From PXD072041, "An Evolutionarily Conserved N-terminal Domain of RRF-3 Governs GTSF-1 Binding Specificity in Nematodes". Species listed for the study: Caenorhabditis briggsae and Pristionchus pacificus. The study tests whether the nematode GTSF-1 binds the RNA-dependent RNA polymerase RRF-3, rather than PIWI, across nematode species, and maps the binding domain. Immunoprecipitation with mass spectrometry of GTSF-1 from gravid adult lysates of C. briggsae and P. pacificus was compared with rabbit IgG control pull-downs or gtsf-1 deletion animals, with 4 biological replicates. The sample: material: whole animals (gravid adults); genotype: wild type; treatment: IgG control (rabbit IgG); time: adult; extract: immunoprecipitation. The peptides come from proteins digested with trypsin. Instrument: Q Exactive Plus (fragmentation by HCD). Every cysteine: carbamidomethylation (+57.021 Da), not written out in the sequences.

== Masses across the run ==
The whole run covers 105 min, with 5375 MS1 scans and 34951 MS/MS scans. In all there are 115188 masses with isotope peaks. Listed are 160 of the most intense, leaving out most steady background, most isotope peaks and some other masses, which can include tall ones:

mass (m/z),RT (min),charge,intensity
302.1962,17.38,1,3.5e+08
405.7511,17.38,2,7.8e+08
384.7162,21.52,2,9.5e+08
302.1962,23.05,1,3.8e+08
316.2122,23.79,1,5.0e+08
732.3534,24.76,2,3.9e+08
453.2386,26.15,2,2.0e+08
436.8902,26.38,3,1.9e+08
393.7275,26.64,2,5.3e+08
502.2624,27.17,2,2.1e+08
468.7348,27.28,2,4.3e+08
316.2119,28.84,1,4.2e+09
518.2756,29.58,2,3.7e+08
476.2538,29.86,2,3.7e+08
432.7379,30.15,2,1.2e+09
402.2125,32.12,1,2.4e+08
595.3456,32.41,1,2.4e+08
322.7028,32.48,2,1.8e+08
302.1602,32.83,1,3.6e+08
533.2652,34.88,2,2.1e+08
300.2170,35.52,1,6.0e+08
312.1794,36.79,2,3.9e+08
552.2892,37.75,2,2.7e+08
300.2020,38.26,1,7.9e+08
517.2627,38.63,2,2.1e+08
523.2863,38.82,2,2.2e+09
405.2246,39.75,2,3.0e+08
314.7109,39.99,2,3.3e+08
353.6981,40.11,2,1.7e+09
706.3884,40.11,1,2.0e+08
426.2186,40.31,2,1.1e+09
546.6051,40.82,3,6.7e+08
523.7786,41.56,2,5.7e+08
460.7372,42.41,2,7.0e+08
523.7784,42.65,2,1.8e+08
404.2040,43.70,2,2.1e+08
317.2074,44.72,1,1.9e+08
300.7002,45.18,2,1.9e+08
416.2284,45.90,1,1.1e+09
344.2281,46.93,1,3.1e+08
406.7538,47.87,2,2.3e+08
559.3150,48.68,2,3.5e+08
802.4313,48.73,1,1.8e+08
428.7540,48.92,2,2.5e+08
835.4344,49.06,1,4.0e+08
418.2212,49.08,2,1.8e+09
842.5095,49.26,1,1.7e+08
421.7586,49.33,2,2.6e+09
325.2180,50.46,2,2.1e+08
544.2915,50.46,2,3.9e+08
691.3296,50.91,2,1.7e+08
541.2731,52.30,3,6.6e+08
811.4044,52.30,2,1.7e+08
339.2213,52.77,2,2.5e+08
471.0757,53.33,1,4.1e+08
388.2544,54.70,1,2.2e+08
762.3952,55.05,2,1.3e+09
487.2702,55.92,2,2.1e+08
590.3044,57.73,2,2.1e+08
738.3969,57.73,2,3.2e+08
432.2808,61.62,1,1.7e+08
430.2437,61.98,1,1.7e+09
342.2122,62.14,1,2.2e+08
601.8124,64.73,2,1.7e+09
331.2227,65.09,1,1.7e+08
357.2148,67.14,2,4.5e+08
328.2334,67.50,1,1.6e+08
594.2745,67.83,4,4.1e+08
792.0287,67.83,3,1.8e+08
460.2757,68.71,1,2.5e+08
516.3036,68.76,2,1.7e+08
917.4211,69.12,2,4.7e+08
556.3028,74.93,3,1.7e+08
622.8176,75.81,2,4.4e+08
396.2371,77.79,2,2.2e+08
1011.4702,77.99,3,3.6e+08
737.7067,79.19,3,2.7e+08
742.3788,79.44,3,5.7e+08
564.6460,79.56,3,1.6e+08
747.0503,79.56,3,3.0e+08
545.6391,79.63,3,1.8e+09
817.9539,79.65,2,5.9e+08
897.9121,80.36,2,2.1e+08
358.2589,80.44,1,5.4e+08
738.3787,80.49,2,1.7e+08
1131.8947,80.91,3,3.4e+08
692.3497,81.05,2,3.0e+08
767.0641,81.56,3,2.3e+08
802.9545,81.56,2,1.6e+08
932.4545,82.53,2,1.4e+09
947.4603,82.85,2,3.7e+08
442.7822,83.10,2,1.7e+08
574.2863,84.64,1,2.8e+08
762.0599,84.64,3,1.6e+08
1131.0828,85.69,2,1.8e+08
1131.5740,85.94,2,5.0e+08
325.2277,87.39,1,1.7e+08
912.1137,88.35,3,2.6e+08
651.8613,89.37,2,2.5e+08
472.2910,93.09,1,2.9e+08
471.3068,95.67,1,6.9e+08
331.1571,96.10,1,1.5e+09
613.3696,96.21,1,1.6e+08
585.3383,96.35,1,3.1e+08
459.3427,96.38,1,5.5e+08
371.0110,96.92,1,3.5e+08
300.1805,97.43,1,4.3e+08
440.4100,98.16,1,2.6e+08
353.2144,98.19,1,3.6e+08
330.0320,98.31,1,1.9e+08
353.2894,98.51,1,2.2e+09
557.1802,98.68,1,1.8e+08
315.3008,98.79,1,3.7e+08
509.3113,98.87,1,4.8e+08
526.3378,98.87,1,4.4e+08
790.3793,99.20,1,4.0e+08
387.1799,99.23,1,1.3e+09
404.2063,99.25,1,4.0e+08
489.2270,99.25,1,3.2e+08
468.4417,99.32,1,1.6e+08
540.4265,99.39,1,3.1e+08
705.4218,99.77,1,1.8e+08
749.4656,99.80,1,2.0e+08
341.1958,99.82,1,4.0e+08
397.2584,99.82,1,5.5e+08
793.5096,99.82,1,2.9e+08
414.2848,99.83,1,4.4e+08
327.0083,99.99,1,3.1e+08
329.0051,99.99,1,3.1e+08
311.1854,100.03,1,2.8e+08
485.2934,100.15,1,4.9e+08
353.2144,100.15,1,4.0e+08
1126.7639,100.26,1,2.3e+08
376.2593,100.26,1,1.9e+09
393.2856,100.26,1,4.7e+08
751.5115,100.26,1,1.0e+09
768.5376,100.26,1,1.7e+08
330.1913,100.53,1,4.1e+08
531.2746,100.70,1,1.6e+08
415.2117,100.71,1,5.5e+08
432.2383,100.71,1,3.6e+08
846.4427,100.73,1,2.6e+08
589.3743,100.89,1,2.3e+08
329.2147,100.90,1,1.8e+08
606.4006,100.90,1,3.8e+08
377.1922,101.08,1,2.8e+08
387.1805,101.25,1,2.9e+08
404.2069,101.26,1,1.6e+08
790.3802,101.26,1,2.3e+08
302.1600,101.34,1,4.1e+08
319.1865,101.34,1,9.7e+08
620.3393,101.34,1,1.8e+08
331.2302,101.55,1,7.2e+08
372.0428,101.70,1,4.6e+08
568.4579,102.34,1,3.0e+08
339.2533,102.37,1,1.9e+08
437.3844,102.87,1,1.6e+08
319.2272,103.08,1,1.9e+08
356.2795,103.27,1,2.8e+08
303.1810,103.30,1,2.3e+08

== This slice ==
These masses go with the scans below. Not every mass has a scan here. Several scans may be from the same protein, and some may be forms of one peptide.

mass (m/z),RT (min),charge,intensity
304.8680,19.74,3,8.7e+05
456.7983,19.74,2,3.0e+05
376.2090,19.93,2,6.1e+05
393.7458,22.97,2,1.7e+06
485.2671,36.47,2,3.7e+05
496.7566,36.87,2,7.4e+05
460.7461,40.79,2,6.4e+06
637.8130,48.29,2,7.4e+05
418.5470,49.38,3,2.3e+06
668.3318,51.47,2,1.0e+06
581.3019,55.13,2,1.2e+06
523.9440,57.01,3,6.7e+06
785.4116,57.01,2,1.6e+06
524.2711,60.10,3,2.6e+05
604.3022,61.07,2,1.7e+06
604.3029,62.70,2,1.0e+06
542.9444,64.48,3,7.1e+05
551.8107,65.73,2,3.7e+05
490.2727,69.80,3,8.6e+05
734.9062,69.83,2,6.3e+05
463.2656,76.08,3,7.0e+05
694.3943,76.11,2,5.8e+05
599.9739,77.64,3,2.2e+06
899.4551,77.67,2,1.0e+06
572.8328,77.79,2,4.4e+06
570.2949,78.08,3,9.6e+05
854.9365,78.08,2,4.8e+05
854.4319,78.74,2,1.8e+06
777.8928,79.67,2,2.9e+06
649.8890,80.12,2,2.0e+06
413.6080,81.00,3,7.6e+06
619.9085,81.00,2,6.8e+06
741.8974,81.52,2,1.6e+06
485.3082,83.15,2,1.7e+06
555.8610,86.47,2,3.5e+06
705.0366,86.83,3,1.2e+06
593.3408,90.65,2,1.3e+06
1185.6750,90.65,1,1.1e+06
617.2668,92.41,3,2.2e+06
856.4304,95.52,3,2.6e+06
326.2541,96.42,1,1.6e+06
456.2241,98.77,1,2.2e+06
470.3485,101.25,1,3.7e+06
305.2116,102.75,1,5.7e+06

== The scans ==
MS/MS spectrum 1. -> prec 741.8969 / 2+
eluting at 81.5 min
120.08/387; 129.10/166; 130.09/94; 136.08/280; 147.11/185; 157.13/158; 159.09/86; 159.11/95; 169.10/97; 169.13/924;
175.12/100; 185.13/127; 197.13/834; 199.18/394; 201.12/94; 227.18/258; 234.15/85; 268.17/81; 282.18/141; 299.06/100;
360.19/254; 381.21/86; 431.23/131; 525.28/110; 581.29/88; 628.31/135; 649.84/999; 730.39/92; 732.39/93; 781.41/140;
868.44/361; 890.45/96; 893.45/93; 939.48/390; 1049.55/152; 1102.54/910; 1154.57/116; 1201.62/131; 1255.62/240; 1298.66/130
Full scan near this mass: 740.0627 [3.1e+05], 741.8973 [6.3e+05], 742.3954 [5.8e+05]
Possible identities:
1) LAPVYASSLAEFSK (prob. 99%)
Peak assignments: 147.11 y1 +K, 234.15 y2 +S, 381.21 y3 +F, 581.29 y5 +AE, 781.41 y7 +SL, 868.44 y8 +S, 939.48 y9 +A, 1102.54 y10 +Y, 1201.62 y11 +V, 1298.66 y12 +P, 649.84 y12(2+), 185.13 b2 +LA, 282.18 b3 +P, 129.10 y1-18, 130.09 y1-17, 157.13 a2, 169.10 internal-AP, 169.13 internal-PV-28, 197.13 internal-PV, 201.12 internal-SL, 268.17 internal-APV, 360.19 internal-PVY, 431.23 internal-APVY, 120.08 immonium F, 136.08 immonium Y

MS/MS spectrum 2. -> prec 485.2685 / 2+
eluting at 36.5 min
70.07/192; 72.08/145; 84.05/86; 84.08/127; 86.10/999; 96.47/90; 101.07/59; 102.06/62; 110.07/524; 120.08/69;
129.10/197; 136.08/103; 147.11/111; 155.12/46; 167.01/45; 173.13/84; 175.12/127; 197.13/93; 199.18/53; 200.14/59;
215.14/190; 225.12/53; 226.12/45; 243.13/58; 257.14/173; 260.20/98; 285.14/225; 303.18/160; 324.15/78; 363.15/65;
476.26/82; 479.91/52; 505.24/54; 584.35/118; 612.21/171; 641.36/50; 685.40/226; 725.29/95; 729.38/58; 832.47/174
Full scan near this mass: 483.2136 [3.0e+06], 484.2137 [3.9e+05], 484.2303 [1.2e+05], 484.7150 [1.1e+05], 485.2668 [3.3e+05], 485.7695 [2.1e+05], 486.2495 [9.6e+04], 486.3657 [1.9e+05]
Possible identities:
1) HFTPAQLR (prob. 70%)
2) other (prob. 30%)
Peak assignments: 175.12 y1 +R, 584.35 y5, 685.40 y6 +T, 832.47 y7 +F, 285.14 b2 +HF, 257.14 a2, 476.26 precursor-18(2+), 70.07 immonium P, 84.05 immonium Q-17, 86.10 immonium L/I, 101.07 immonium Q, 110.07 immonium H, 120.08 immonium F

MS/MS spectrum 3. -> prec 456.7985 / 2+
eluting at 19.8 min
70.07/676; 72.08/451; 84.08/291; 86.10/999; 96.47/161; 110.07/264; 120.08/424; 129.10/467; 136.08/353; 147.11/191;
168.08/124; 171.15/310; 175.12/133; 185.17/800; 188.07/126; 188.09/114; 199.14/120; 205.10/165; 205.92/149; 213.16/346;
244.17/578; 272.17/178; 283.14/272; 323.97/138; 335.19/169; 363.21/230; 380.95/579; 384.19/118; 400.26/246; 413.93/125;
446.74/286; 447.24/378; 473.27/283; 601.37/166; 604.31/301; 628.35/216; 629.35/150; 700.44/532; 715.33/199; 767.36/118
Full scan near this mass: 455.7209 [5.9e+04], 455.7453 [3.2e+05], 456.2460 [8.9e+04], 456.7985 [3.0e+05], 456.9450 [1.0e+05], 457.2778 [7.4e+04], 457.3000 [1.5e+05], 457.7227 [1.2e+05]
Possible identities:
1) IVVKPQTK (prob. 98%)
Peak assignments: 147.11 y1 +K, 473.27 y4 +PQT, 601.37 y5 +K, 700.44 y6 +V, 400.26 y7(2+) +V, 213.16 b2 +IV, 129.10 y1-18, 185.17 a2, 70.07 immonium P, 72.08 immonium V, 84.08 immonium K-17, 86.10 immonium L/I

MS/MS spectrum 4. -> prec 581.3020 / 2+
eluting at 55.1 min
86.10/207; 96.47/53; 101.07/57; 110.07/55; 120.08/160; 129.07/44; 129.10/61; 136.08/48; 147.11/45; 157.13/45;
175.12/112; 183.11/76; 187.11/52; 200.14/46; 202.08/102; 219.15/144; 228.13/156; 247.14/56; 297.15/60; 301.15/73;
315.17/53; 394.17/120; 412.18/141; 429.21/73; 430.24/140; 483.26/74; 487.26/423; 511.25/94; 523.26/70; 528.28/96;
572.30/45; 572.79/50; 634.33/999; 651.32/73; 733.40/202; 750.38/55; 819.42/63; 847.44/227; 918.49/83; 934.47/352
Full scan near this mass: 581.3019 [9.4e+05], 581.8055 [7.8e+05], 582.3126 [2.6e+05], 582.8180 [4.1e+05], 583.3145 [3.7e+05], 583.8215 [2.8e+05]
Possible identities:
1) AGVSNVFGPGTR (prob. 90%)
Peak assignments: 175.12 y1 +R, 430.24 y4 +PGT, 487.26 y5 +G, 634.33 y6 +F, 733.40 y7 +V, 847.44 y8 +N, 934.47 y9 +S, 129.07 b2 +AG, 228.13 b3 +V, 315.17 b4 +S, 429.21 b5 +N, 528.28 b6 +V, 297.15 b4-18, 412.18 b5-17, 511.25 b6-17, 101.07 a2, 200.14 a3, 572.30 precursor-18(2+), 572.79 precursor-17(2+), 187.11 internal-VS, 202.08 internal-SN, 219.15 internal-VF-28, 247.14 internal-VF, 301.15 internal-VSN, 120.08 immonium F

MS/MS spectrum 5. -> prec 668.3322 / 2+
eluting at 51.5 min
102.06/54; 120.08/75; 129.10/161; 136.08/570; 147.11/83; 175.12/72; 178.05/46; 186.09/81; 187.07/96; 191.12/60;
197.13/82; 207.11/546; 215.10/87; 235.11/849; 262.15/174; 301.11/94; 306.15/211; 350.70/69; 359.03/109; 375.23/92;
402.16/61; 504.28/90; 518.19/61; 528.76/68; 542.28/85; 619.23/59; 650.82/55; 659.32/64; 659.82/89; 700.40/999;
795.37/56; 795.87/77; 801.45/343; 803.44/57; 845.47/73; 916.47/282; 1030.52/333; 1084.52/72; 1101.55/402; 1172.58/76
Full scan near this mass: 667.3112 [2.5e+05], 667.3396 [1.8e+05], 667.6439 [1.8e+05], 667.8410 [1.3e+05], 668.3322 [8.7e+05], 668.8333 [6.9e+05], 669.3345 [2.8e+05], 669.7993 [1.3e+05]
Possible identities:
1) YAANDTPVEISR (prob. 99%)
Peak assignments: 175.12 y1 +R, 262.15 y2 +S, 375.23 y3 +I, 504.28 y4 +E, 700.40 y6 +PV, 350.70 y6(2+), 801.45 y7 +T, 916.47 y8 +D, 1030.52 y9 +N, 1101.55 y10 +A, 235.11 b2 +YA, 306.15 b3 +A, 1084.52 y10-17, 542.28 y10-18(2+), 518.19 b5-17, 619.23 b6-17, 207.11 a2, 659.32 precursor-18(2+), 659.82 precursor-17(2+), 186.09 internal-AN, 197.13 internal-PV, 301.11 internal-AND, 402.16 internal-ANDT, 102.06 immonium E, 136.08 immonium Y

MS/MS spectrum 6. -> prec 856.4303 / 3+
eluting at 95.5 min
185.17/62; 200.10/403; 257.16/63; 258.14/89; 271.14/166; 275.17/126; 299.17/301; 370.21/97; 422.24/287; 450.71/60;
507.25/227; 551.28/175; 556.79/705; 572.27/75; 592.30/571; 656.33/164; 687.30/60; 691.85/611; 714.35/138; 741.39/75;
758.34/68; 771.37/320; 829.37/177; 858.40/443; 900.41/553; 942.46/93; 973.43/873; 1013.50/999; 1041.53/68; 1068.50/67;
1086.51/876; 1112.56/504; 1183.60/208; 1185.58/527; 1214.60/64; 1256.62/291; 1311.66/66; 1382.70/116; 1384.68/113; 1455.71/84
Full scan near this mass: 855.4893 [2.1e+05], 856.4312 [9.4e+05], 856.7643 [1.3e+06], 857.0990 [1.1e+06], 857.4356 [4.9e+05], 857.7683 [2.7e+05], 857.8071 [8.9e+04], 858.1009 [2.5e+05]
Possible identities:
1) APPTFEDAAIVAQAVLDSGYEFQK (prob. 95%)
Peak assignments: 275.17 y2 +QK, 422.24 y3 +F, 551.28 y4 +E, 714.35 y5 +Y, 771.37 y6 +G, 858.40 y7 +S, 973.43 y8 +D, 1086.51 y9 +L, 1185.58 y10 +V, 1256.62 y11 +A, 1384.68 y12 +Q, 1455.71 y13 +A, 758.34 b7, 829.37 b8 +A, 900.41 b9 +A, 1013.50 b10 +I, 1112.56 b11 +V, 1183.60 b12 +A, 1311.66 b13 +Q, 1382.70 b14 +A, 257.16 y2-18, 258.14 y2-17, 1068.50 y9-18, 200.10 internal-AQ, 271.14 internal-AQA, 299.17 internal-VAQ, 370.21 internal-VAQA, 572.27 internal-PPTFE, 687.30 internal-PPTFED

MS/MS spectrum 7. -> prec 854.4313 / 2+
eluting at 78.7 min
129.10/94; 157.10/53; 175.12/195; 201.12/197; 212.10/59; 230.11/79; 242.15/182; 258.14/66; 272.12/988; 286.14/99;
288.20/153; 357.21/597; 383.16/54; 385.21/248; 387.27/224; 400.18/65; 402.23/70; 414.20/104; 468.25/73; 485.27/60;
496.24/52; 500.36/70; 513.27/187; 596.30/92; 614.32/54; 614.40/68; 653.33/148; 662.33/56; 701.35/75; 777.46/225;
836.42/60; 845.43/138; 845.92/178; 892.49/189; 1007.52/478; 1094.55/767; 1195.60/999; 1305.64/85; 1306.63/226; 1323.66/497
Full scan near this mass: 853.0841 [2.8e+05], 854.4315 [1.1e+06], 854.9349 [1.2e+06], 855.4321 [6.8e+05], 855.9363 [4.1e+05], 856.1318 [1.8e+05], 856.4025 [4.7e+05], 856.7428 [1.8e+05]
Possible identities: no confident match

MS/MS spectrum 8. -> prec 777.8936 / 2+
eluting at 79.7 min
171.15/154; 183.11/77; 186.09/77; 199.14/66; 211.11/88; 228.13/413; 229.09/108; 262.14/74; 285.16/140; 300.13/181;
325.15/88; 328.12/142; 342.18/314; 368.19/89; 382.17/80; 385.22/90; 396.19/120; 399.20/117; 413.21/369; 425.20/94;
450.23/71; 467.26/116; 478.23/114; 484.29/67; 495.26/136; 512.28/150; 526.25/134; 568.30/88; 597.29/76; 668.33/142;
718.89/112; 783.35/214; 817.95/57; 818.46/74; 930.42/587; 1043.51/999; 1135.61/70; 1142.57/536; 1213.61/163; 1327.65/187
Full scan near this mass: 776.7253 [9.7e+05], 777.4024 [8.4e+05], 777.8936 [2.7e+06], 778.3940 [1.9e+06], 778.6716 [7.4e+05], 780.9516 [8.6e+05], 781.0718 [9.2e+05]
Possible identities:
1) LNNAVLFDAATYDK (prob. 99%)
Peak assignments: 262.14 y2 +DK, 425.20 y3 +Y, 526.25 y4 +T, 597.29 y5 +A, 668.33 y6 +A, 783.35 y7 +D, 930.42 y8 +F, 1043.51 y9 +L, 1142.57 y10 +V, 1213.61 y11 +A, 1327.65 y12 +N, 228.13 b2 +LN, 342.18 b3 +N, 413.21 b4 +A, 512.28 b5 +V, 211.11 b2-17, 325.15 b3-17, 396.19 b4-17, 495.26 b5-17, 385.22 a4, 484.29 a5, 186.09 internal-NA, 229.09 internal-NN, 285.16 internal-NAV, 300.13 internal-NNA, 399.20 internal-NNAV

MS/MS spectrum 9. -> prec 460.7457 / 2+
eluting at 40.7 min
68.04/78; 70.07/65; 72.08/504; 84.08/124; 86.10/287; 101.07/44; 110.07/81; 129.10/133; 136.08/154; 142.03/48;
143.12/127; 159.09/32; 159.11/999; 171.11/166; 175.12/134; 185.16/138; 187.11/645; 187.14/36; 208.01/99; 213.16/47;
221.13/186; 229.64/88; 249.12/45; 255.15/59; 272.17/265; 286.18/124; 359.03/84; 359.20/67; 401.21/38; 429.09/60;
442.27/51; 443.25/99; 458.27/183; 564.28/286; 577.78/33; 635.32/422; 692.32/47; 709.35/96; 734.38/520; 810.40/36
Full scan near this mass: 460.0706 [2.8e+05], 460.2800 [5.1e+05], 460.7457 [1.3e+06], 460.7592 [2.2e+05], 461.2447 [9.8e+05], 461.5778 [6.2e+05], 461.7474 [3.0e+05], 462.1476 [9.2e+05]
Possible identities:
1) SVVAYEPR (prob. 99%)
Peak assignments: 175.12 y1 +R, 272.17 y2 +P, 401.21 y3 +E, 564.28 y4 +Y, 635.32 y5 +A, 734.38 y6 +V, 187.11 b2 +SV, 286.18 b3 +V, 255.15 y2-17, 159.11 a2, 143.12 internal-VA-28, 171.11 internal-VA, 70.07 immonium P, 72.08 immonium V, 136.08 immonium Y

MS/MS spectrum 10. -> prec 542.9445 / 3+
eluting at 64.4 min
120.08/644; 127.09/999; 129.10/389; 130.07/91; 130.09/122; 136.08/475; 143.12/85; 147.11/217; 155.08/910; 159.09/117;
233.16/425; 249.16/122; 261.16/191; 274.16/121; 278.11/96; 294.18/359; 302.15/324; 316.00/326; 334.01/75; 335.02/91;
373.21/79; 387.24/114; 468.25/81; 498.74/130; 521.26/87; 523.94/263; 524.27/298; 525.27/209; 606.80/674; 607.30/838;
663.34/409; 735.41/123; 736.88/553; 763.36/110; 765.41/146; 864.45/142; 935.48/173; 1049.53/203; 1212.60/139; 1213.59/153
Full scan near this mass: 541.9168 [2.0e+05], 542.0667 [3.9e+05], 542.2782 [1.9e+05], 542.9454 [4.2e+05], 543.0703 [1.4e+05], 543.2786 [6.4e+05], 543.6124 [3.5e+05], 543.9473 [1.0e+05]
Possible identities:
1) GPFIYNAEKPSEFK (prob. 99%)
Peak assignments: 147.11 y1 +K, 294.18 y2 +F, 607.30 y5 +PSE, 735.41 y6 +K, 864.45 y7 +E, 935.48 y8 +A, 468.25 y8(2+), 1049.53 y9 +N, 525.27 y9(2+), 1212.60 y10 +Y, 606.80 y10(2+), 663.34 y11(2+) +I, 736.88 y12(2+) +F, 523.94 y13(3+) +P, 155.08 b2 +GP, 302.15 b3 +F, 129.10 y1-18, 130.09 y1-17, 127.09 a2, 274.16 a3, 233.16 internal-FI-28, 261.16 internal-FI, 278.11 internal-YN, 120.08 immonium F, 136.08 immonium Y, 524.27 y13(3+)+i, 1213.59 y10+i

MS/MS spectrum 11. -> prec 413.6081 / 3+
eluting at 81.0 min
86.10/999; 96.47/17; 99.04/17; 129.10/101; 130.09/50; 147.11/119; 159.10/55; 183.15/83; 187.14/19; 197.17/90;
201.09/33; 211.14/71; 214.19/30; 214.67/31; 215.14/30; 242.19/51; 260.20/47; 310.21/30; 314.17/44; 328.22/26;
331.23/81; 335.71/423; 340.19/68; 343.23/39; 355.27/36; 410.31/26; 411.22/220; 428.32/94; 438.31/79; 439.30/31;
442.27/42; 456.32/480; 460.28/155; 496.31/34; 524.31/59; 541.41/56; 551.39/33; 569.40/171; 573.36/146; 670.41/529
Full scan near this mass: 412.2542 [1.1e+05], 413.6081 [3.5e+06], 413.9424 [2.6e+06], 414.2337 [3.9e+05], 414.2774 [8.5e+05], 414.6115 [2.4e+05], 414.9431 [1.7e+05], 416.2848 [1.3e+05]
Possible identities:
1) KLTILPLEAIK (prob. 99%)
Peak assignments: 147.11 y1 +K, 260.20 y2 +I, 331.23 y3 +A, 460.28 y4 +E, 573.36 y5 +L, 670.41 y6 +P, 335.71 y6(2+), 242.19 b2 +KL, 343.23 b3 +T, 456.32 b4 +I, 569.40 b5 +L, 129.10 y1-18, 130.09 y1-17, 442.27 y4-18, 438.31 b4-18, 551.39 b5-18, 214.19 a2, 428.32 a4, 541.41 a5, 183.15 internal-LP-28, 187.14 internal-LT-28, 201.09 internal-EA, 211.14 internal-LP, 215.14 internal-LT, 310.21 internal-LTI-18, 314.17 internal-LEA, 328.22 internal-LTI, 340.19 internal-PLE, 411.22 internal-PLEA, 524.31 internal-PLEAI, 86.10 immonium L/I

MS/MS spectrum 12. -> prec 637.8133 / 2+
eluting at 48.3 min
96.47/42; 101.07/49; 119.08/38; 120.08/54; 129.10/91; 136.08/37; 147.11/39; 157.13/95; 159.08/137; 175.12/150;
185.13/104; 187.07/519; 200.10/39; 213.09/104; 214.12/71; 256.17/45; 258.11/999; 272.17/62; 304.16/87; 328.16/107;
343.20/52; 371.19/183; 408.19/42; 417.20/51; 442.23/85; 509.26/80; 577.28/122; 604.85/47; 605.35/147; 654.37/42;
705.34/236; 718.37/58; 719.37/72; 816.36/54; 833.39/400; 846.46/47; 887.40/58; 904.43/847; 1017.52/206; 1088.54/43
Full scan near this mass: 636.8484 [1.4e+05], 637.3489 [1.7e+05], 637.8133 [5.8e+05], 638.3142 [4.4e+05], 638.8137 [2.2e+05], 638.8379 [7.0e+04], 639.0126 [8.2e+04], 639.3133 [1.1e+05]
Possible identities:
1) DAALAQQCLER (prob. 99%)
Peak assignments: 175.12 y1 +R, 304.16 y2 +E, 577.28 y4 +CL, 705.34 y5 +Q, 833.39 y6 +Q, 417.20 y6(2+), 904.43 y7 +A, 1017.52 y8 +L, 509.26 y8(2+), 1088.54 y9 +A, 187.07 b2 +DA, 258.11 b3 +A, 371.19 b4 +L, 442.23 b5 +A, 816.36 y6-17, 408.19 y6-18(2+), 887.40 y7-17, 159.08 a2, 343.20 a4, 157.13 internal-AL-28, 185.13 internal-AL, 200.10 internal-AQ, 256.17 internal-AAL, 328.16 internal-AQQ, 101.07 immonium Q

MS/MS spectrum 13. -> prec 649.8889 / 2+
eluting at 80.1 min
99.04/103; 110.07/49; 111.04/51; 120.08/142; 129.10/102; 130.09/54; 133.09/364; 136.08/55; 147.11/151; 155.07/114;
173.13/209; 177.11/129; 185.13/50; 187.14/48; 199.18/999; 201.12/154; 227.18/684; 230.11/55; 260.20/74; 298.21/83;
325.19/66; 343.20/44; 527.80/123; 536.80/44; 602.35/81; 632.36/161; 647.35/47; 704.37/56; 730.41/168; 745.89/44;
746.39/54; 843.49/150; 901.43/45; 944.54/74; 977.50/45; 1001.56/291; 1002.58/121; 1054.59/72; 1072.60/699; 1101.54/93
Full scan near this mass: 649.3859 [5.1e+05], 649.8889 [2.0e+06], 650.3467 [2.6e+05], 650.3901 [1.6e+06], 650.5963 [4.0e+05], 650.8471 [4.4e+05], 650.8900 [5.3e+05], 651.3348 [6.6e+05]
Possible identities:
1) LLAGTIQNDILK (prob. 99%)
Peak assignments: 147.11 y1 +K, 260.20 y2 +L, 602.35 y5 +NDI, 730.41 y6 +Q, 843.49 y7 +I, 944.54 y8 +T, 1001.56 y9 +G, 1072.60 y10 +A, 536.80 y10(2+), 227.18 b2 +LL, 298.21 b3 +A, 129.10 y1-18, 130.09 y1-17, 1054.59 y10-18, 527.80 y10-18(2+), 199.18 a2, 185.13 internal-LA, 230.11 internal-AGT, 325.19 internal-TIQ-18, 343.20 internal-TIQ

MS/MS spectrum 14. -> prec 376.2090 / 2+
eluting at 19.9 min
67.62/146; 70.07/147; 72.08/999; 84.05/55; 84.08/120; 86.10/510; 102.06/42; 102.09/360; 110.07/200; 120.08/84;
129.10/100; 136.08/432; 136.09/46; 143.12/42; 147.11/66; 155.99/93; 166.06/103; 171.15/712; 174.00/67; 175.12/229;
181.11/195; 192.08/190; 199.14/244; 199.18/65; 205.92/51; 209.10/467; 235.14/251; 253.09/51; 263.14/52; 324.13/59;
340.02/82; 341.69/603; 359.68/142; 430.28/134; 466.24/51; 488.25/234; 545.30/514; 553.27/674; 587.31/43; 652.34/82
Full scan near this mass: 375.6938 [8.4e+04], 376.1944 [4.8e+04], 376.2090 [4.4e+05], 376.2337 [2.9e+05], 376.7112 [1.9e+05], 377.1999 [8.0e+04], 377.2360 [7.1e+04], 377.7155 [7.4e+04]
Possible identities:
1) VVSGAYR (prob. 65%)
2) other (prob. 35%)
Peak assignments: 175.12 y1 +R, 466.24 y4 +GAY, 553.27 y5 +S, 652.34 y6 +V, 199.14 b2 +VV, 171.15 a2, 72.08 immonium V, 136.08 immonium Y

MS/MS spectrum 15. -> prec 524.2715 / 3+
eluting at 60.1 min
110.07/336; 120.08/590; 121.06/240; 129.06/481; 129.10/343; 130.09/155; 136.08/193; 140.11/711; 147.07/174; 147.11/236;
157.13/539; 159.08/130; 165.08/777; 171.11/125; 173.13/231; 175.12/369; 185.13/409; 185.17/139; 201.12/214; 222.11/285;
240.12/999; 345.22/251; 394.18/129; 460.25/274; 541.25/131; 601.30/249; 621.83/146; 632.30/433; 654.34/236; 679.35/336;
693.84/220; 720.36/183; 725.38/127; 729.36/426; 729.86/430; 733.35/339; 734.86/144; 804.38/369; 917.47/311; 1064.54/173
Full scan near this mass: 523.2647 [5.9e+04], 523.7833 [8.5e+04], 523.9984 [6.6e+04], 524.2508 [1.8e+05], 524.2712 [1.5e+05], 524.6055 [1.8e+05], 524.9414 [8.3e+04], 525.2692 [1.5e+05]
Possible identities:
1) IAGQHFLATGN[Deamidated]DIGR (prob. 98%)
Peak assignments: 175.12 y1 +R, 345.22 y3 +IG, 460.25 y4 +D, 632.30 y6 +GN[Deamidated], 733.35 y7 +T, 804.38 y8 +A, 917.47 y9 +L, 1064.54 y10 +F, 601.30 y11(2+) +H, 693.84 y13(2+) +GQ, 729.36 y14(2+) +A, 185.13 b2 +IA, 654.34 b6, 222.11 y4-17(2+), 394.18 y8-17(2+), 720.36 y14-18(2+), 157.13 a2, 159.08 internal-TG, 171.11 internal-IG, 110.07 immonium H, 120.08 immonium F, 729.86 y14(2+)+i

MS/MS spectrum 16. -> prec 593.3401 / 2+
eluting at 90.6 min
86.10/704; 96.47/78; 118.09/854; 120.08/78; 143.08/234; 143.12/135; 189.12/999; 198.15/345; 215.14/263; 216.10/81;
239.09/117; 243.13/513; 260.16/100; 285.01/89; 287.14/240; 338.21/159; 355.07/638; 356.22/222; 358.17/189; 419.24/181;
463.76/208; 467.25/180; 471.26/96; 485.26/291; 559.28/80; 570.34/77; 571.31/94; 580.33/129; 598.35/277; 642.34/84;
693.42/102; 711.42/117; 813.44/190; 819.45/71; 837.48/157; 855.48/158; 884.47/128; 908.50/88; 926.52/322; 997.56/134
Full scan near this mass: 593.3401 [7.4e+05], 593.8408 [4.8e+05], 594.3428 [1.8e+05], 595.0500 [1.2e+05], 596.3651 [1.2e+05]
Possible identities:
1) ELIEIISGAAAV (prob. 99%)
Peak assignments: 118.09 y1 +V, 189.12 y2 +A, 260.16 y3 +A, 243.13 b2 +EL, 356.22 b3 +I, 485.26 b4 +E, 598.35 b5 +I, 711.42 b6 +I, 855.48 b8 +SG, 926.52 b9 +A, 997.56 b10 +A, 338.21 b3-18, 467.25 b4-18, 580.33 b5-18, 693.42 b6-18, 837.48 b8-18, 908.50 b9-18, 215.14 a2, 143.08 internal-AA, 216.10 internal-SGA, 287.14 internal-SGAA, 86.10 immonium L/I

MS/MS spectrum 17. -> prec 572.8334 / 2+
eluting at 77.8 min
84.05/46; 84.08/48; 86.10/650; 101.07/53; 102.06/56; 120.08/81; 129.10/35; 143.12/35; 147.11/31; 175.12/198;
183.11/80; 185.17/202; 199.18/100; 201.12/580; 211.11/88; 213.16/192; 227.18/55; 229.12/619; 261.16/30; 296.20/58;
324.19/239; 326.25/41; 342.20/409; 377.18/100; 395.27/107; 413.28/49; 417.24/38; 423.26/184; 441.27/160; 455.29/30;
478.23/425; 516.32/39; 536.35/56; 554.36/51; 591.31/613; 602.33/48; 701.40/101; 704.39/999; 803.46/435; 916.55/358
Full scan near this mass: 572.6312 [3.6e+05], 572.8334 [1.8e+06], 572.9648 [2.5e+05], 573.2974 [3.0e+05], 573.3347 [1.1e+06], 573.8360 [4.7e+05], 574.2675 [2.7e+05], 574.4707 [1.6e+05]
Possible identities:
1) EVLVLITSDR (prob. 99%)
Peak assignments: 175.12 y1 +R, 377.18 y3 +SD, 478.23 y4 +T, 591.31 y5 +I, 704.39 y6 +L, 803.46 y7 +V, 916.55 y8 +L, 229.12 b2 +EV, 342.20 b3 +L, 441.27 b4 +V, 554.36 b5 +L, 211.11 b2-18, 324.19 b3-18, 423.26 b4-18, 536.35 b5-18, 102.06 a1, 201.12 a2, 413.28 a4, 185.17 internal-VL-28, 199.18 internal-LI-28, 213.16 internal-VL, 227.18 internal-LI, 326.25 internal-LVL, 84.05 immonium E-18, 86.10 immonium L/I

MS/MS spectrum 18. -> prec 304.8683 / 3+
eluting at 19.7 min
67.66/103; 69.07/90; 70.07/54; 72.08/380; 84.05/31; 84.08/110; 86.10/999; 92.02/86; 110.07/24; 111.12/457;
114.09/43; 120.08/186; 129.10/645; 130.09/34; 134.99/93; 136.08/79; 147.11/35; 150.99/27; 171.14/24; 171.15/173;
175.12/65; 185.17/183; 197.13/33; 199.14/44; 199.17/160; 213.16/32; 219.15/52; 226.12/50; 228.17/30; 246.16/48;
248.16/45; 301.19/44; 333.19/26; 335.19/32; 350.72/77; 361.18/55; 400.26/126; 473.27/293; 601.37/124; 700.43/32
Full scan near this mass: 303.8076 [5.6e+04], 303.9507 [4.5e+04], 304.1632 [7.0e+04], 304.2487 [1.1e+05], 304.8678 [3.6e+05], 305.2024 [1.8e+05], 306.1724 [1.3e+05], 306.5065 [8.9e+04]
The same neutral mass as scan 3, at another charge and at about the same time. Recurring here: that scan's b2, y1, y4, y5, y6 and y7(2+).
Possible identities:
1) IVVKPQTK (prob. 99%)
Peak assignments: 147.11 y1 +K, 248.16 y2 +T, 473.27 y4 +PQ, 601.37 y5 +K, 301.19 y5(2+), 700.43 y6 +V, 350.72 y6(2+), 400.26 y7(2+) +V, 213.16 b2 +IV, 129.10 y1-18, 130.09 y1-17, 185.17 a2, 171.15 internal-VV-28, 199.14 internal-VV, 226.12 internal-PQ, 228.17 internal-VK, 70.07 immonium P, 72.08 immonium V, 84.05 immonium Q-17, 84.08 immonium K-17, 86.10 immonium L/I

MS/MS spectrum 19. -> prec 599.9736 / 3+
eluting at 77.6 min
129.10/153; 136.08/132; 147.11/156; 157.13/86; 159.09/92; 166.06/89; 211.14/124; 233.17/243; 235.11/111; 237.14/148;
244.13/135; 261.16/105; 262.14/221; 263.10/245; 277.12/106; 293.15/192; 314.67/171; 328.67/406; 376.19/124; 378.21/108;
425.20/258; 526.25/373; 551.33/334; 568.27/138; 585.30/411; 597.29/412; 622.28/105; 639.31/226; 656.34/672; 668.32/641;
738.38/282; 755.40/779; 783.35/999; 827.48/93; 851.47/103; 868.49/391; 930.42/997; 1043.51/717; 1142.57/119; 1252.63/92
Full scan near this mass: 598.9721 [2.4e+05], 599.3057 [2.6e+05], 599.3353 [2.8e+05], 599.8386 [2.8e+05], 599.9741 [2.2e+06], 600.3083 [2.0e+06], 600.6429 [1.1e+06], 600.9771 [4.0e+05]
Relative to scan 8, the neutral mass is about 243.13 Da heavier. Shared peaks include that scan's y3, y4, y5, y6, y7, y8, y9 and y10. Shifted by that mass: that scan's b3 to 585.30 (b5 here), b4 to 656.34 (b6 here), b5 to 755.40 (b7 here).
Possible identities:
1) DKLNNAVLFDAATYDK (prob. 99%)
Peak assignments: 147.11 y1 +K, 262.14 y2 +D, 425.20 y3 +Y, 526.25 y4 +T, 597.29 y5 +A, 668.32 y6 +A, 783.35 y7 +D, 930.42 y8 +F, 1043.51 y9 +L, 1142.57 y10 +V, 244.13 b2 +DK, 585.30 b5 +LNN, 293.15 b5(2+), 656.34 b6 +A, 328.67 b6(2+), 755.40 b7 +V, 378.21 b7(2+), 868.49 b8 +L, 129.10 y1-18, 568.27 b5-17, 639.31 b6-17, 738.38 b7-17, 851.47 b8-17, 233.17 internal-LF-28, 235.11 internal-FD-28, 261.16 internal-LF, 263.10 internal-FD, 376.19 internal-LFD, 136.08 immonium Y

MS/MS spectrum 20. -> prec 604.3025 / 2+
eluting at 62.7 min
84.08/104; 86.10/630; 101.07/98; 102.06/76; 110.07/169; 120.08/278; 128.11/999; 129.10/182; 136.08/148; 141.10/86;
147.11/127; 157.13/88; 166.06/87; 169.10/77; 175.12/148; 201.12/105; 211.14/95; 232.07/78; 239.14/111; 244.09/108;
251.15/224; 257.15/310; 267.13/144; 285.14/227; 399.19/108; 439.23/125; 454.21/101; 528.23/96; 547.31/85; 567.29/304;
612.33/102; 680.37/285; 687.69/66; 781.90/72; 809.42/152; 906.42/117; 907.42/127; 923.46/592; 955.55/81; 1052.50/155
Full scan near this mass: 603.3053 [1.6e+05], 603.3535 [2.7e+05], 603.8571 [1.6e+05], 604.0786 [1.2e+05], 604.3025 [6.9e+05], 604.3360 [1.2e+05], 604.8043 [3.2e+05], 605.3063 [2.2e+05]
Possible identities:
1) TPEAEIFTSGR (prob. 90%)
Peak assignments: 175.12 y1 +R, 567.29 y5, 680.37 y6 +I, 809.42 y7 +E, 399.19 b4, 528.23 b5 +E, 86.10 immonium L/I, 102.06 immonium E, 120.08 immonium F

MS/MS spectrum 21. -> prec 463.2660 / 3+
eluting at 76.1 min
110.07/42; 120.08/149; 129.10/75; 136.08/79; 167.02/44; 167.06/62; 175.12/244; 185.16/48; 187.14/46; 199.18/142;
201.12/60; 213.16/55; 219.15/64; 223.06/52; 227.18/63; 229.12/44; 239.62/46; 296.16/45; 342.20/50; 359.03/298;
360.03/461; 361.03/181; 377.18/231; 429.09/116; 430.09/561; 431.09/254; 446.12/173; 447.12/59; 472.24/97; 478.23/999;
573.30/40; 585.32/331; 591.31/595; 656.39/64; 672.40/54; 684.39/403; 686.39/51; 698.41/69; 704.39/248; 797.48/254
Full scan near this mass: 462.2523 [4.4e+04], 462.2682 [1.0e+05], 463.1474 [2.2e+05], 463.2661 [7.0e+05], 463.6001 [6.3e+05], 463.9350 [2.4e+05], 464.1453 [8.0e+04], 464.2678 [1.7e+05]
Against scan 17, this peptide measures about 243.12 Da heavier. Recurring here: scan 17's y1, y3, y4, y5 and y6. Moved by the same mass: scan 17's b2 to 472.24 (b4 here), b3 to 585.32 (b5 here), b4 to 684.39 (b6 here), b5 to 797.48 (b7 here).
Possible identities:
1) DKEVLVLITSDR (prob. 99%)
Peak assignments: 175.12 y1 +R, 377.18 y3 +SD, 478.23 y4 +T, 239.62 y4(2+), 591.31 y5 +I, 296.16 y5(2+), 704.39 y6 +L, 472.24 b4, 585.32 b5 +L, 684.39 b6 +V, 797.48 b7 +L, 573.30 y5-18, 686.39 y6-18, 185.16 internal-VL-28, 199.18 internal-LI-28, 201.12 internal-EV-28, 213.16 internal-VL, 227.18 internal-LI, 229.12 internal-EV, 342.20 internal-EVL

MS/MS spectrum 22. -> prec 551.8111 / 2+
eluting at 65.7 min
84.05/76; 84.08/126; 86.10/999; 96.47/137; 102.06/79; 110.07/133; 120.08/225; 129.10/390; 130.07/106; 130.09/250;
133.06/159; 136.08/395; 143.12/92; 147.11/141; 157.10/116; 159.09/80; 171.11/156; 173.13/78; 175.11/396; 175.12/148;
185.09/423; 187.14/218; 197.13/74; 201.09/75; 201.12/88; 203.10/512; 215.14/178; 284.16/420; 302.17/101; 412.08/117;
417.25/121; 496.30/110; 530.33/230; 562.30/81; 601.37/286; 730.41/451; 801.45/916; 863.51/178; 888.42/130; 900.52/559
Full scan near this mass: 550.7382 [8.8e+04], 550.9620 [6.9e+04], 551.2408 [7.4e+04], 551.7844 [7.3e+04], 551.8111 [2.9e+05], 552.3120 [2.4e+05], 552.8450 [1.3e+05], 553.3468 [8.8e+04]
Possible identities:
1) TTVAEAIIER (prob. 99%)
Peak assignments: 175.12 y1 +R, 417.25 y3 +IE, 530.33 y4 +I, 601.37 y5 +A, 730.41 y6 +E, 801.45 y7 +A, 900.52 y8 +V, 203.10 b2 +TT, 302.17 b3 +V, 185.09 b2-18, 284.16 b3-18, 175.11 a2, 143.12 internal-VA-28, 171.11 internal-VA, 173.13 internal-TV-28, 201.09 internal-AE, 201.12 internal-TV, 84.05 immonium E-18, 86.10 immonium L/I, 102.06 immonium E

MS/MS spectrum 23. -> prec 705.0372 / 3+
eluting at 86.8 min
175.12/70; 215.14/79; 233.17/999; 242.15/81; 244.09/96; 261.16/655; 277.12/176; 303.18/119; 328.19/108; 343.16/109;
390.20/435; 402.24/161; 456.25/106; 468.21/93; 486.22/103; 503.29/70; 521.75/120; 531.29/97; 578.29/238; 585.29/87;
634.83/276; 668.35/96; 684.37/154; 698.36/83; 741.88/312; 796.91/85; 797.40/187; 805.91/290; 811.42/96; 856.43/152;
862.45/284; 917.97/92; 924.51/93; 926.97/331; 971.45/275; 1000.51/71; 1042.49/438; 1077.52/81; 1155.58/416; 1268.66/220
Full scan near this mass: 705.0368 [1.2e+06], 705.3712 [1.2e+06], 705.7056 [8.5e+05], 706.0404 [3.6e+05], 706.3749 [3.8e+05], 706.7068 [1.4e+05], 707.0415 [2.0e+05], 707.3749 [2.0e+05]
Possible identities:
1) LFELQDVILADSTHEVGAR (prob. 99%)
Peak assignments: 175.12 y1 +R, 303.18 y3 +GA, 531.29 y5 +EV, 668.35 y6 +H, 856.43 y8 +ST, 971.45 y9 +D, 1042.49 y10 +A, 521.75 y10(2+), 1155.58 y11 +L, 578.29 y11(2+), 1268.66 y12 +I, 634.83 y12(2+), 684.37 y13(2+) +V, 741.88 y14(2+) +D, 805.91 y15(2+) +Q, 862.45 y16(2+) +L, 926.97 y17(2+) +E, 1000.51 y18(2+) +F, 261.16 b2 +LF, 390.20 b3 +E, 503.29 b4 +L, 796.91 y15-18(2+), 797.40 y15-17(2+), 917.97 y17-18(2+), 233.17 a2, 242.15 internal-LQ, 244.09 internal-QD, 277.12 internal-FE, 328.19 internal-DVI, 343.16 internal-QDV, 456.25 internal-LQDV

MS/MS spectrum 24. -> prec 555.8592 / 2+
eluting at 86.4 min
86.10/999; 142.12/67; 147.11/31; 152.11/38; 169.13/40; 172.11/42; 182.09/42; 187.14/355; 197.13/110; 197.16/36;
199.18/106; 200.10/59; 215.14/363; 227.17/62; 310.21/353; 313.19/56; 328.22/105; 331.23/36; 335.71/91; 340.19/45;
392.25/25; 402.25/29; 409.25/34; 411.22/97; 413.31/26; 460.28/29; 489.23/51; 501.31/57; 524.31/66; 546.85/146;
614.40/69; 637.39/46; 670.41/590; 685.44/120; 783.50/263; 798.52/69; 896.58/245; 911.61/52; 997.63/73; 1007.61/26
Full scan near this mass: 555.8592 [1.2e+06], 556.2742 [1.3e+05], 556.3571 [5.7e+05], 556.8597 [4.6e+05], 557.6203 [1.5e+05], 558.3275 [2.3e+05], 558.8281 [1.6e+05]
Against scan 11, this peptide measures about 128.10 Da lighter. The peaks in common include scan 11's y1, y3, y4, y6 and y6(2+). Shifted by that mass: scan 11's b3 to 215.14 (b2 here), b4 to 328.22 (b3 here).
Possible identities:
1) LTILPLEAIK (prob. 99%)
Peak assignments: 147.11 y1 +K, 331.23 y3 +AI, 460.28 y4 +E, 670.41 y6 +PL, 335.71 y6(2+), 783.50 y7 +L, 392.25 y7(2+), 896.58 y8 +I, 997.63 y9 +T, 215.14 b2 +LT, 328.22 b3 +I, 197.13 b2-18, 310.21 b3-18, 187.14 a2, 199.18 internal-IL-28, 227.17 internal-IL, 340.19 internal-PLE, 411.22 internal-PLEA, 524.31 internal-PLEAI, 86.10 immonium L/I

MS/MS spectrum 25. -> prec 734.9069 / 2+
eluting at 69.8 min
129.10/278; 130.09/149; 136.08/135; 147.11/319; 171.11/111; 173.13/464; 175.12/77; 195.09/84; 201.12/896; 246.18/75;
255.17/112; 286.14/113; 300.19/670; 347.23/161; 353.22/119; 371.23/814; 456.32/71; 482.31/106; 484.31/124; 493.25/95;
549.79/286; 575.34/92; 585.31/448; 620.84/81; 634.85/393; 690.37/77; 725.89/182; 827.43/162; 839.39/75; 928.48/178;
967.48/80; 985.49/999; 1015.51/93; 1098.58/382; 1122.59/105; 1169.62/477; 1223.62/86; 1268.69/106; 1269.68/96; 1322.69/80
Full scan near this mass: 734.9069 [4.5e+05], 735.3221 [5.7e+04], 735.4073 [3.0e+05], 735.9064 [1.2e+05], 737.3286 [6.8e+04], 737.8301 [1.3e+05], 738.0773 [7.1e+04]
Possible identities:
1) SLVAIGTHDLDTVK (prob. 99%)
Peak assignments: 147.11 y1 +K, 246.18 y2 +V, 347.23 y3 +T, 575.34 y5 +LD, 690.37 y6 +D, 827.43 y7 +H, 928.48 y8 +T, 985.49 y9 +G, 493.25 y9(2+), 1098.58 y10 +I, 549.79 y10(2+), 1169.62 y11 +A, 585.31 y11(2+), 1268.69 y12 +V, 634.85 y12(2+), 201.12 b2 +SL, 300.19 b3 +V, 371.23 b4 +A, 484.31 b5 +I, 1122.59 b11, 1223.62 b12 +T, 1322.69 b13 +V, 129.10 y1-18, 130.09 y1-17, 967.48 y9-18, 353.22 b4-18, 173.13 a2, 456.32 a5, 725.89 precursor-18(2+), 171.11 internal-VA

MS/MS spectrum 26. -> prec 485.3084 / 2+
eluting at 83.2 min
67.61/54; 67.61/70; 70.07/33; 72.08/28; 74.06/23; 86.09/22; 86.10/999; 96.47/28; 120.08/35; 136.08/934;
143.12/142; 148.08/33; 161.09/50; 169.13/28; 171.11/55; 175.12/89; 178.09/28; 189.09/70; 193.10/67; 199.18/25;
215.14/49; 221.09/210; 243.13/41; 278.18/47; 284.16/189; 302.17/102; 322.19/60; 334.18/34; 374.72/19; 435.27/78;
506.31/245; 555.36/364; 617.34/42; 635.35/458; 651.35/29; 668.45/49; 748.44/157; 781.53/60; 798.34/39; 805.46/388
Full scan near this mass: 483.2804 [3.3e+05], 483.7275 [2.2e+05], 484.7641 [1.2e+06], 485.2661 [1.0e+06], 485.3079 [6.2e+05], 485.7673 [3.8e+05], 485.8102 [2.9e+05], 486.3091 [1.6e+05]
Possible identities:
1) TSLLPGLLR (prob. 98%)
Peak assignments: 175.12 y1 +R, 555.36 y5, 278.18 y5(2+), 668.45 y6 +L, 781.53 y7 +L, 189.09 b2 +TS, 302.17 b3 +L, 284.16 b3-18, 74.06 a1, 161.09 a2, 70.07 immonium P, 86.10 immonium L/I
Likely co-fragmented peptide: YGIEALFR, charge 2, m/z 484.76; its peaks: 221.09 b2, 322.19 y2, 334.18 b3, 435.27 y3, 506.31 y4, 635.35 y5, 748.44 y6, 805.46 y7

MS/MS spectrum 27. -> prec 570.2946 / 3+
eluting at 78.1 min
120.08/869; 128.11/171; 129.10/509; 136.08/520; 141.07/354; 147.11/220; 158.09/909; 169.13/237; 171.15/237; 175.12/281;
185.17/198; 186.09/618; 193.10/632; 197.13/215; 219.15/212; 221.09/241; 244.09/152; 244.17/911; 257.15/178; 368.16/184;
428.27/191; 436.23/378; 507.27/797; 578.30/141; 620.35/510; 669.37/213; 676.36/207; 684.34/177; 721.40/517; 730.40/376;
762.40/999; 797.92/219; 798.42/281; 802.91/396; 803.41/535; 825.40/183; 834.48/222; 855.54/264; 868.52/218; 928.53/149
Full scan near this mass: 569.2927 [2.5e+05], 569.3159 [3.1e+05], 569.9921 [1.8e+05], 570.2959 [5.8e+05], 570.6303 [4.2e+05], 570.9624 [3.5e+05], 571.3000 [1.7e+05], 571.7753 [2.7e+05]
Possible identities:
1) NAGEM[Oxidation]IDKLTLAFNR (prob. 99%)
Peak assignments: 175.12 y1 +R, 436.23 y3 +FN, 507.27 y4 +A, 620.35 y5 +L, 721.40 y6 +T, 834.48 y7 +L, 669.37 y11(2+), 762.40 y13(2+) +GE, 797.92 y14(2+) +A, 186.09 b2 +NA, 730.40 y13-64(2+), 158.09 a2, 120.08 immonium F, 798.42 y14(2+)+i

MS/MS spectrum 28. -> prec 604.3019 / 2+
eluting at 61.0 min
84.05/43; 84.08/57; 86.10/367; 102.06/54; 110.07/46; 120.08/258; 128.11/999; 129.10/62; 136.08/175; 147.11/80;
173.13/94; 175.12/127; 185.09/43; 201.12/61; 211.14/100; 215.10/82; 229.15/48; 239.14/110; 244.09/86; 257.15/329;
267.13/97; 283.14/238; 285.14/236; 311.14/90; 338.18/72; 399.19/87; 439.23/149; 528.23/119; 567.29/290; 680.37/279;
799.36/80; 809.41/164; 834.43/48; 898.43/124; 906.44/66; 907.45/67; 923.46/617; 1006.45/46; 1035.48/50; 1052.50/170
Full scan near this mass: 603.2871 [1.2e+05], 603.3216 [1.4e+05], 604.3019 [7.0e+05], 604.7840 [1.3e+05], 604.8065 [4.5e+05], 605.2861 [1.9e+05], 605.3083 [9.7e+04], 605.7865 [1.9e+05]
The same precursor as scan 20, but 2 min earlier. Recurring here: that scan's b4, b5, y1, y5, y6 and y7.
Possible identities:
1) TPEAEIFTSGR (prob. 90%)
Peak assignments: 175.12 y1 +R, 567.29 y5, 680.37 y6 +I, 809.41 y7 +E, 399.19 b4, 528.23 b5 +E, 84.05 immonium E-18, 86.10 immonium L/I, 102.06 immonium E, 120.08 immonium F

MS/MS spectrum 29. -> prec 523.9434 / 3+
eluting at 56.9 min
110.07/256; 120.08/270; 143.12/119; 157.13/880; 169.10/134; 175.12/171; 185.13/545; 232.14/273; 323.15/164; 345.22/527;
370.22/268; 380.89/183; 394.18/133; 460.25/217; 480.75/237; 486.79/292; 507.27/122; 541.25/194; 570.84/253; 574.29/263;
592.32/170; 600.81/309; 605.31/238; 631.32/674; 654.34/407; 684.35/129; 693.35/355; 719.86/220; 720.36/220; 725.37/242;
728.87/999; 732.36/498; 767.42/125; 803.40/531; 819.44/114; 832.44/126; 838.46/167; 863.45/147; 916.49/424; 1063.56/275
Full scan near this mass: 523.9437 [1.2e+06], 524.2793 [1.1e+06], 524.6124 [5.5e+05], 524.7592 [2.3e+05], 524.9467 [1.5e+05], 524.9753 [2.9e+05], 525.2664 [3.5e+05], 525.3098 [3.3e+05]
Compared with scan 15, the neutral mass is about 0.98 Da lighter. The peaks in common include scan 15's b2, b6, y1, y3 and y4. Shifted by that mass: that scan's y6 to 631.32, y7 to 732.36, y8 to 803.40, y9 to 916.49, y10 to 1063.56.
Possible identities:
1) IAGQHFLATGNDIGR (prob. 99%)
Peak assignments: 175.12 y1 +R, 232.14 y2 +G, 345.22 y3 +I, 460.25 y4 +D, 574.29 y5 +N, 631.32 y6 +G, 732.36 y7 +T, 803.40 y8 +A, 916.49 y9 +L, 1063.56 y10 +F, 600.81 y11(2+) +H, 693.35 y13(2+) +GQ, 728.87 y14(2+) +A, 185.13 b2 +IA, 507.27 b5 +GQH, 654.34 b6 +F, 767.42 b7 +L, 838.46 b8 +A, 684.35 y13-18(2+), 719.86 y14-18(2+), 720.36 y14-17(2+), 157.13 a2, 323.15 internal-GQH, 394.18 internal-AGQH, 110.07 immonium H, 120.08 immonium F

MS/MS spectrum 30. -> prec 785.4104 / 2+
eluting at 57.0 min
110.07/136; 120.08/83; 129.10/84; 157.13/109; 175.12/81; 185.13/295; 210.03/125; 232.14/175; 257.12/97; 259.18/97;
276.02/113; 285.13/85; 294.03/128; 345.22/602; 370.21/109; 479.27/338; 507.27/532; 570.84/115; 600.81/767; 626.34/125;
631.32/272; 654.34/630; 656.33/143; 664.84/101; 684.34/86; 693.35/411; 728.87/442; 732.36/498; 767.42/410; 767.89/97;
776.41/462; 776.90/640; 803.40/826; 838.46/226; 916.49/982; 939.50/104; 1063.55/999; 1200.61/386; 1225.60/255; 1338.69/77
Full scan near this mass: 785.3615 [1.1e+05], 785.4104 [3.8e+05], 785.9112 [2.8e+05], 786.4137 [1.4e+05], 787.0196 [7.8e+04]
The same neutral mass as scan 29, in a different charge state and at about the same time. Recurring here: that scan's y6, y7, y8, y9, y10, y11(2+), y13(2+) and y14(2+).
Possible identities:
1) IAGQHFLATGNDIGR (prob. 99%)
Peak assignments: 175.12 y1 +R, 232.14 y2 +G, 345.22 y3 +I, 631.32 y6 +GND, 732.36 y7 +T, 803.40 y8 +A, 916.49 y9 +L, 1063.55 y10 +F, 1200.61 y11 +H, 600.81 y11(2+), 664.84 y12(2+) +Q, 693.35 y13(2+) +G, 728.87 y14(2+) +A, 185.13 b2 +IA, 370.21 b4 +GQ, 507.27 b5 +H, 654.34 b6 +F, 767.42 b7 +L, 838.46 b8 +A, 939.50 b9 +T, 1225.60 b12 +GND, 1338.69 b13 +I, 684.34 y13-18(2+), 157.13 a2, 479.27 a5, 626.34 a6, 776.41 precursor-18(2+), 776.90 precursor-17(2+), 257.12 internal-AGQ, 285.13 internal-HF, 110.07 immonium H, 120.08 immonium F

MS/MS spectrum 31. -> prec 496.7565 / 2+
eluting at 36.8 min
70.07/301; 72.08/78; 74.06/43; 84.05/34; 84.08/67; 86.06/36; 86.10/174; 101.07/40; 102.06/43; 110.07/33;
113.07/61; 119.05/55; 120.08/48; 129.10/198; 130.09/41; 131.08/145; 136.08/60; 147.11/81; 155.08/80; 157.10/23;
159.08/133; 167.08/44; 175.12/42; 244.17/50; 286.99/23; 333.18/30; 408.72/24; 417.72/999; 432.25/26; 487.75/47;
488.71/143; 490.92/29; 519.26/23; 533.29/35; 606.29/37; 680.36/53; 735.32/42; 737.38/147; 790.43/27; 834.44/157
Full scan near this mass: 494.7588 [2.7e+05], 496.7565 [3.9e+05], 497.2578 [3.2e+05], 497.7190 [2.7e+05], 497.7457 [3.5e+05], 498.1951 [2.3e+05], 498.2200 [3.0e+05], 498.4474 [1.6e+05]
Possible identities:
1) GTPGFTTSPK (prob. 99%)
Peak assignments: 147.11 y1 +K, 244.17 y2 +P, 432.25 y4 +TS, 533.29 y5 +T, 680.36 y6 +F, 737.38 y7 +G, 834.44 y8 +P, 417.72 y8(2+), 159.08 b2 +GT, 129.10 y1-18, 130.09 y1-17, 408.72 y8-18(2+), 131.08 a2, 487.75 precursor-18(2+), 155.08 internal-PG, 70.07 immonium P, 74.06 immonium T, 84.08 immonium K-17, 120.08 immonium F

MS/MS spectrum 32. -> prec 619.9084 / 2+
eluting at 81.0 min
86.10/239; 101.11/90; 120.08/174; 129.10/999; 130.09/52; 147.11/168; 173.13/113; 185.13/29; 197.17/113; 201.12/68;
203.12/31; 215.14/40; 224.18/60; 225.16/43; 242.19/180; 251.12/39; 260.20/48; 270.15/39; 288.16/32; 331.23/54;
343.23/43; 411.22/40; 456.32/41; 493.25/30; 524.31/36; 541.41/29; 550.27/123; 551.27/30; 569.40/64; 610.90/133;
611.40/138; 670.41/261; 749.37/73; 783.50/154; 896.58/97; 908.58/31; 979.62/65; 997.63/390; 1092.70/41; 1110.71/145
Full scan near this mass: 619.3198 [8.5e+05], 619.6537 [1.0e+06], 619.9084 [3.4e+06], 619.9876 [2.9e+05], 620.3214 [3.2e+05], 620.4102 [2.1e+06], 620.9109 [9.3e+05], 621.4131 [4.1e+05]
The same neutral mass as scan 11, in a different charge state and at about the same time. The peaks in common include scan 11's b2, b3, b4, b5, y1, y2, y3 and y6.
Possible identities:
1) KLTILPLEAIK (prob. 99%)
Peak assignments: 147.11 y1 +K, 260.20 y2 +I, 331.23 y3 +A, 670.41 y6 +PLE, 783.50 y7 +L, 896.58 y8 +I, 997.63 y9 +T, 1110.71 y10 +L, 242.19 b2 +KL, 343.23 b3 +T, 456.32 b4 +I, 569.40 b5 +L, 908.58 b8 +PLE, 979.62 b9 +A, 1092.70 b10 +I, 129.10 y1-18, 130.09 y1-17, 224.18 b2-18, 225.16 b2-17, 101.11 a1, 541.41 a5, 610.90 precursor-18(2+), 185.13 internal-AI, 215.14 internal-LT, 411.22 internal-PLEA, 524.31 internal-PLEAI, 86.10 immonium L/I, 611.40 precursor-18(2+)+i

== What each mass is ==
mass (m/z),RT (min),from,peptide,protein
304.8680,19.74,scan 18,IVVKPQTK,Phenylalanine--tRNA ligase beta subunit (A0A2A6B737)
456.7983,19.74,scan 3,IVVKPQTK,Phenylalanine--tRNA ligase beta subunit (A0A2A6B737)
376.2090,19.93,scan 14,VVSGAYR (uncertain),"methylmalonyl-CoA mutase (A0A2A6BA00), if the peptide is right"
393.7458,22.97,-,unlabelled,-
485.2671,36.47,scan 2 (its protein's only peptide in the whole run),HFTPAQLR (uncertain),"non-specific serine/threonine protein kinase (A0A2A6BQN2), if the peptide is right (rests on one peptide)"
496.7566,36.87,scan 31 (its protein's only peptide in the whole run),GTPGFTTSPK,"Isovaleryl-CoA dehydrogenase, mitochondrial (A0A2A6BHY0) (rests on one peptide)"
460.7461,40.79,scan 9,SVVAYEPR,F-ATPase gamma subunit (A0A8R1Z6L0)
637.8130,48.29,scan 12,DAALAQQCLER,methylmalonyl-CoA mutase (A0A2A6BA00)
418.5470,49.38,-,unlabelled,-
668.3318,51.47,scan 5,YAANDTPVEISR,G protein-coupled receptor (A0A2A6CJ95)
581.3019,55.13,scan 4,AGVSNVFGPGTR,methylmalonyl-CoA mutase (A0A2A6BA00)
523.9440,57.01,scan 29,IAGQHFLATGNDIGR,F-ATPase gamma subunit (A0A8R1Z6L0)
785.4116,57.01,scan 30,IAGQHFLATGNDIGR,F-ATPase gamma subunit (A0A8R1Z6L0)
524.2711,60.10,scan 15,IAGQHFLATGN[Deamidated]DIGR,F-ATPase gamma subunit (A0A8R1Z6L0)
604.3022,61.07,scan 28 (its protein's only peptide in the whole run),TPEAEIFTSGR,Uncharacterized protein (A0AAE9EUR3) (rests on one peptide)
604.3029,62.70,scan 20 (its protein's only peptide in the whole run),TPEAEIFTSGR,Uncharacterized protein (A0AAE9EUR3) (rests on one peptide)
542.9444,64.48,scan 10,GPFIYNAEKPSEFK,Phenylalanine--tRNA ligase beta subunit (A0A2A6B737)
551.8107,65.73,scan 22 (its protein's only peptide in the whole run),TTVAEAIIER,Uridine kinase (A0A2A6CBN1) (rests on one peptide)
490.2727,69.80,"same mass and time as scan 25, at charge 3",SLVAIGTHDLDTVK,Phenylalanine--tRNA ligase beta subunit (A0A2A6B737)
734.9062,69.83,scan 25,SLVAIGTHDLDTVK,Phenylalanine--tRNA ligase beta subunit (A0A2A6B737)
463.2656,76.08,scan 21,DKEVLVLITSDR,F-ATPase gamma subunit (A0A8R1Z6L0)
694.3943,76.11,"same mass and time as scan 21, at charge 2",DKEVLVLITSDR,F-ATPase gamma subunit (A0A8R1Z6L0)
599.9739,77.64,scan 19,DKLNNAVLFDAATYDK,40S ribosomal protein S25 (A0A2A6BYD5)
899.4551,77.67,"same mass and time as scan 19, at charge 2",DKLNNAVLFDAATYDK,40S ribosomal protein S25 (A0A2A6BYD5)
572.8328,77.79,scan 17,EVLVLITSDR,F-ATPase gamma subunit (A0A8R1Z6L0)
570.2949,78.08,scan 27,NAGEM[Oxidation]IDKLTLAFNR,F-ATPase gamma subunit (A0A8R1Z6L0)
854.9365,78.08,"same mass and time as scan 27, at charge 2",NAGEM[Oxidation]IDKLTLAFNR,F-ATPase gamma subunit (A0A8R1Z6L0)
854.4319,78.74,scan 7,unlabelled,-
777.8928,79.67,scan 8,LNNAVLFDAATYDK,40S ribosomal protein S25 (A0A2A6BYD5)
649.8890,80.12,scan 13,LLAGTIQNDILK,methylmalonyl-CoA mutase (A0A2A6BA00)
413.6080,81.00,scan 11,KLTILPLEAIK,F-ATPase gamma subunit (A0A8R1Z6L0)
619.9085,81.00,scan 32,KLTILPLEAIK,F-ATPase gamma subunit (A0A8R1Z6L0)
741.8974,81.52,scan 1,LAPVYASSLAEFSK,G protein-coupled receptor (A0A2A6CJ95)
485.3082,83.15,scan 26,TSLLPGLLR,Phenylalanine--tRNA ligase beta subunit (A0A2A6B737)
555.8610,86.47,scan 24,LTILPLEAIK,F-ATPase gamma subunit (A0A8R1Z6L0)
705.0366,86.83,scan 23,LFELQDVILADSTHEVGAR,Phenylalanine--tRNA ligase beta subunit (A0A2A6B737)
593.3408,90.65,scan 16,ELIEIISGAAAV,F-ATPase gamma subunit (A0A8R1Z6L0)
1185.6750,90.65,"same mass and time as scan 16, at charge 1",ELIEIISGAAAV,F-ATPase gamma subunit (A0A8R1Z6L0)
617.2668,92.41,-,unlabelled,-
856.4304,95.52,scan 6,APPTFEDAAIVAQAVLDSGYEFQK,F-ATPase gamma subunit (A0A8R1Z6L0)
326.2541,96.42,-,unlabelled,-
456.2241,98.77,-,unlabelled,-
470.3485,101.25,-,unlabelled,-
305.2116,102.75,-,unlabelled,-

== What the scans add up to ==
- Scans 1 and 5: 2 peptides of G protein-coupled receptor (WBGene00096206, A0A2A6CJ95, Pristionchus pacificus). These scans cover residues 119-130 and 225-238 of its 396 residues.
- Scans 3, 10, 18, 23, 25 and 26: 5 peptides of Phenylalanine--tRNA ligase beta subunit (WBGene00112170, A0A2A6B737, Pristionchus pacificus). These scans cover residues 131-138, 178-205, 473-481 and 495-513 of its 1557 residues.
- Scans 4, 12 and 13: 3 peptides of methylmalonyl-CoA mutase (WBGene00104630, A0A2A6BA00, Pristionchus pacificus). These scans cover residues 392-403, 706-716 and 895-906 of its 1151 residues. Scan 14 may belong here too.
- Scans 6, 9, 11, 15, 16, 17, 21, 24, 27, 29, 30 and 32: 9 peptides of F-ATPase gamma subunit (WBGene00304829, A0A8R1Z6L0, Pristionchus pacificus). These scans cover residues 91-102, 145-183, 193-211, 264-278 and 287-298 of its 298 residues.
- Scans 8 and 19: 2 peptides of 40S ribosomal protein S25 (WBGene00099599, A0A2A6BYD5, Pristionchus pacificus). These scans cover residues 62-77 of its 141 residues.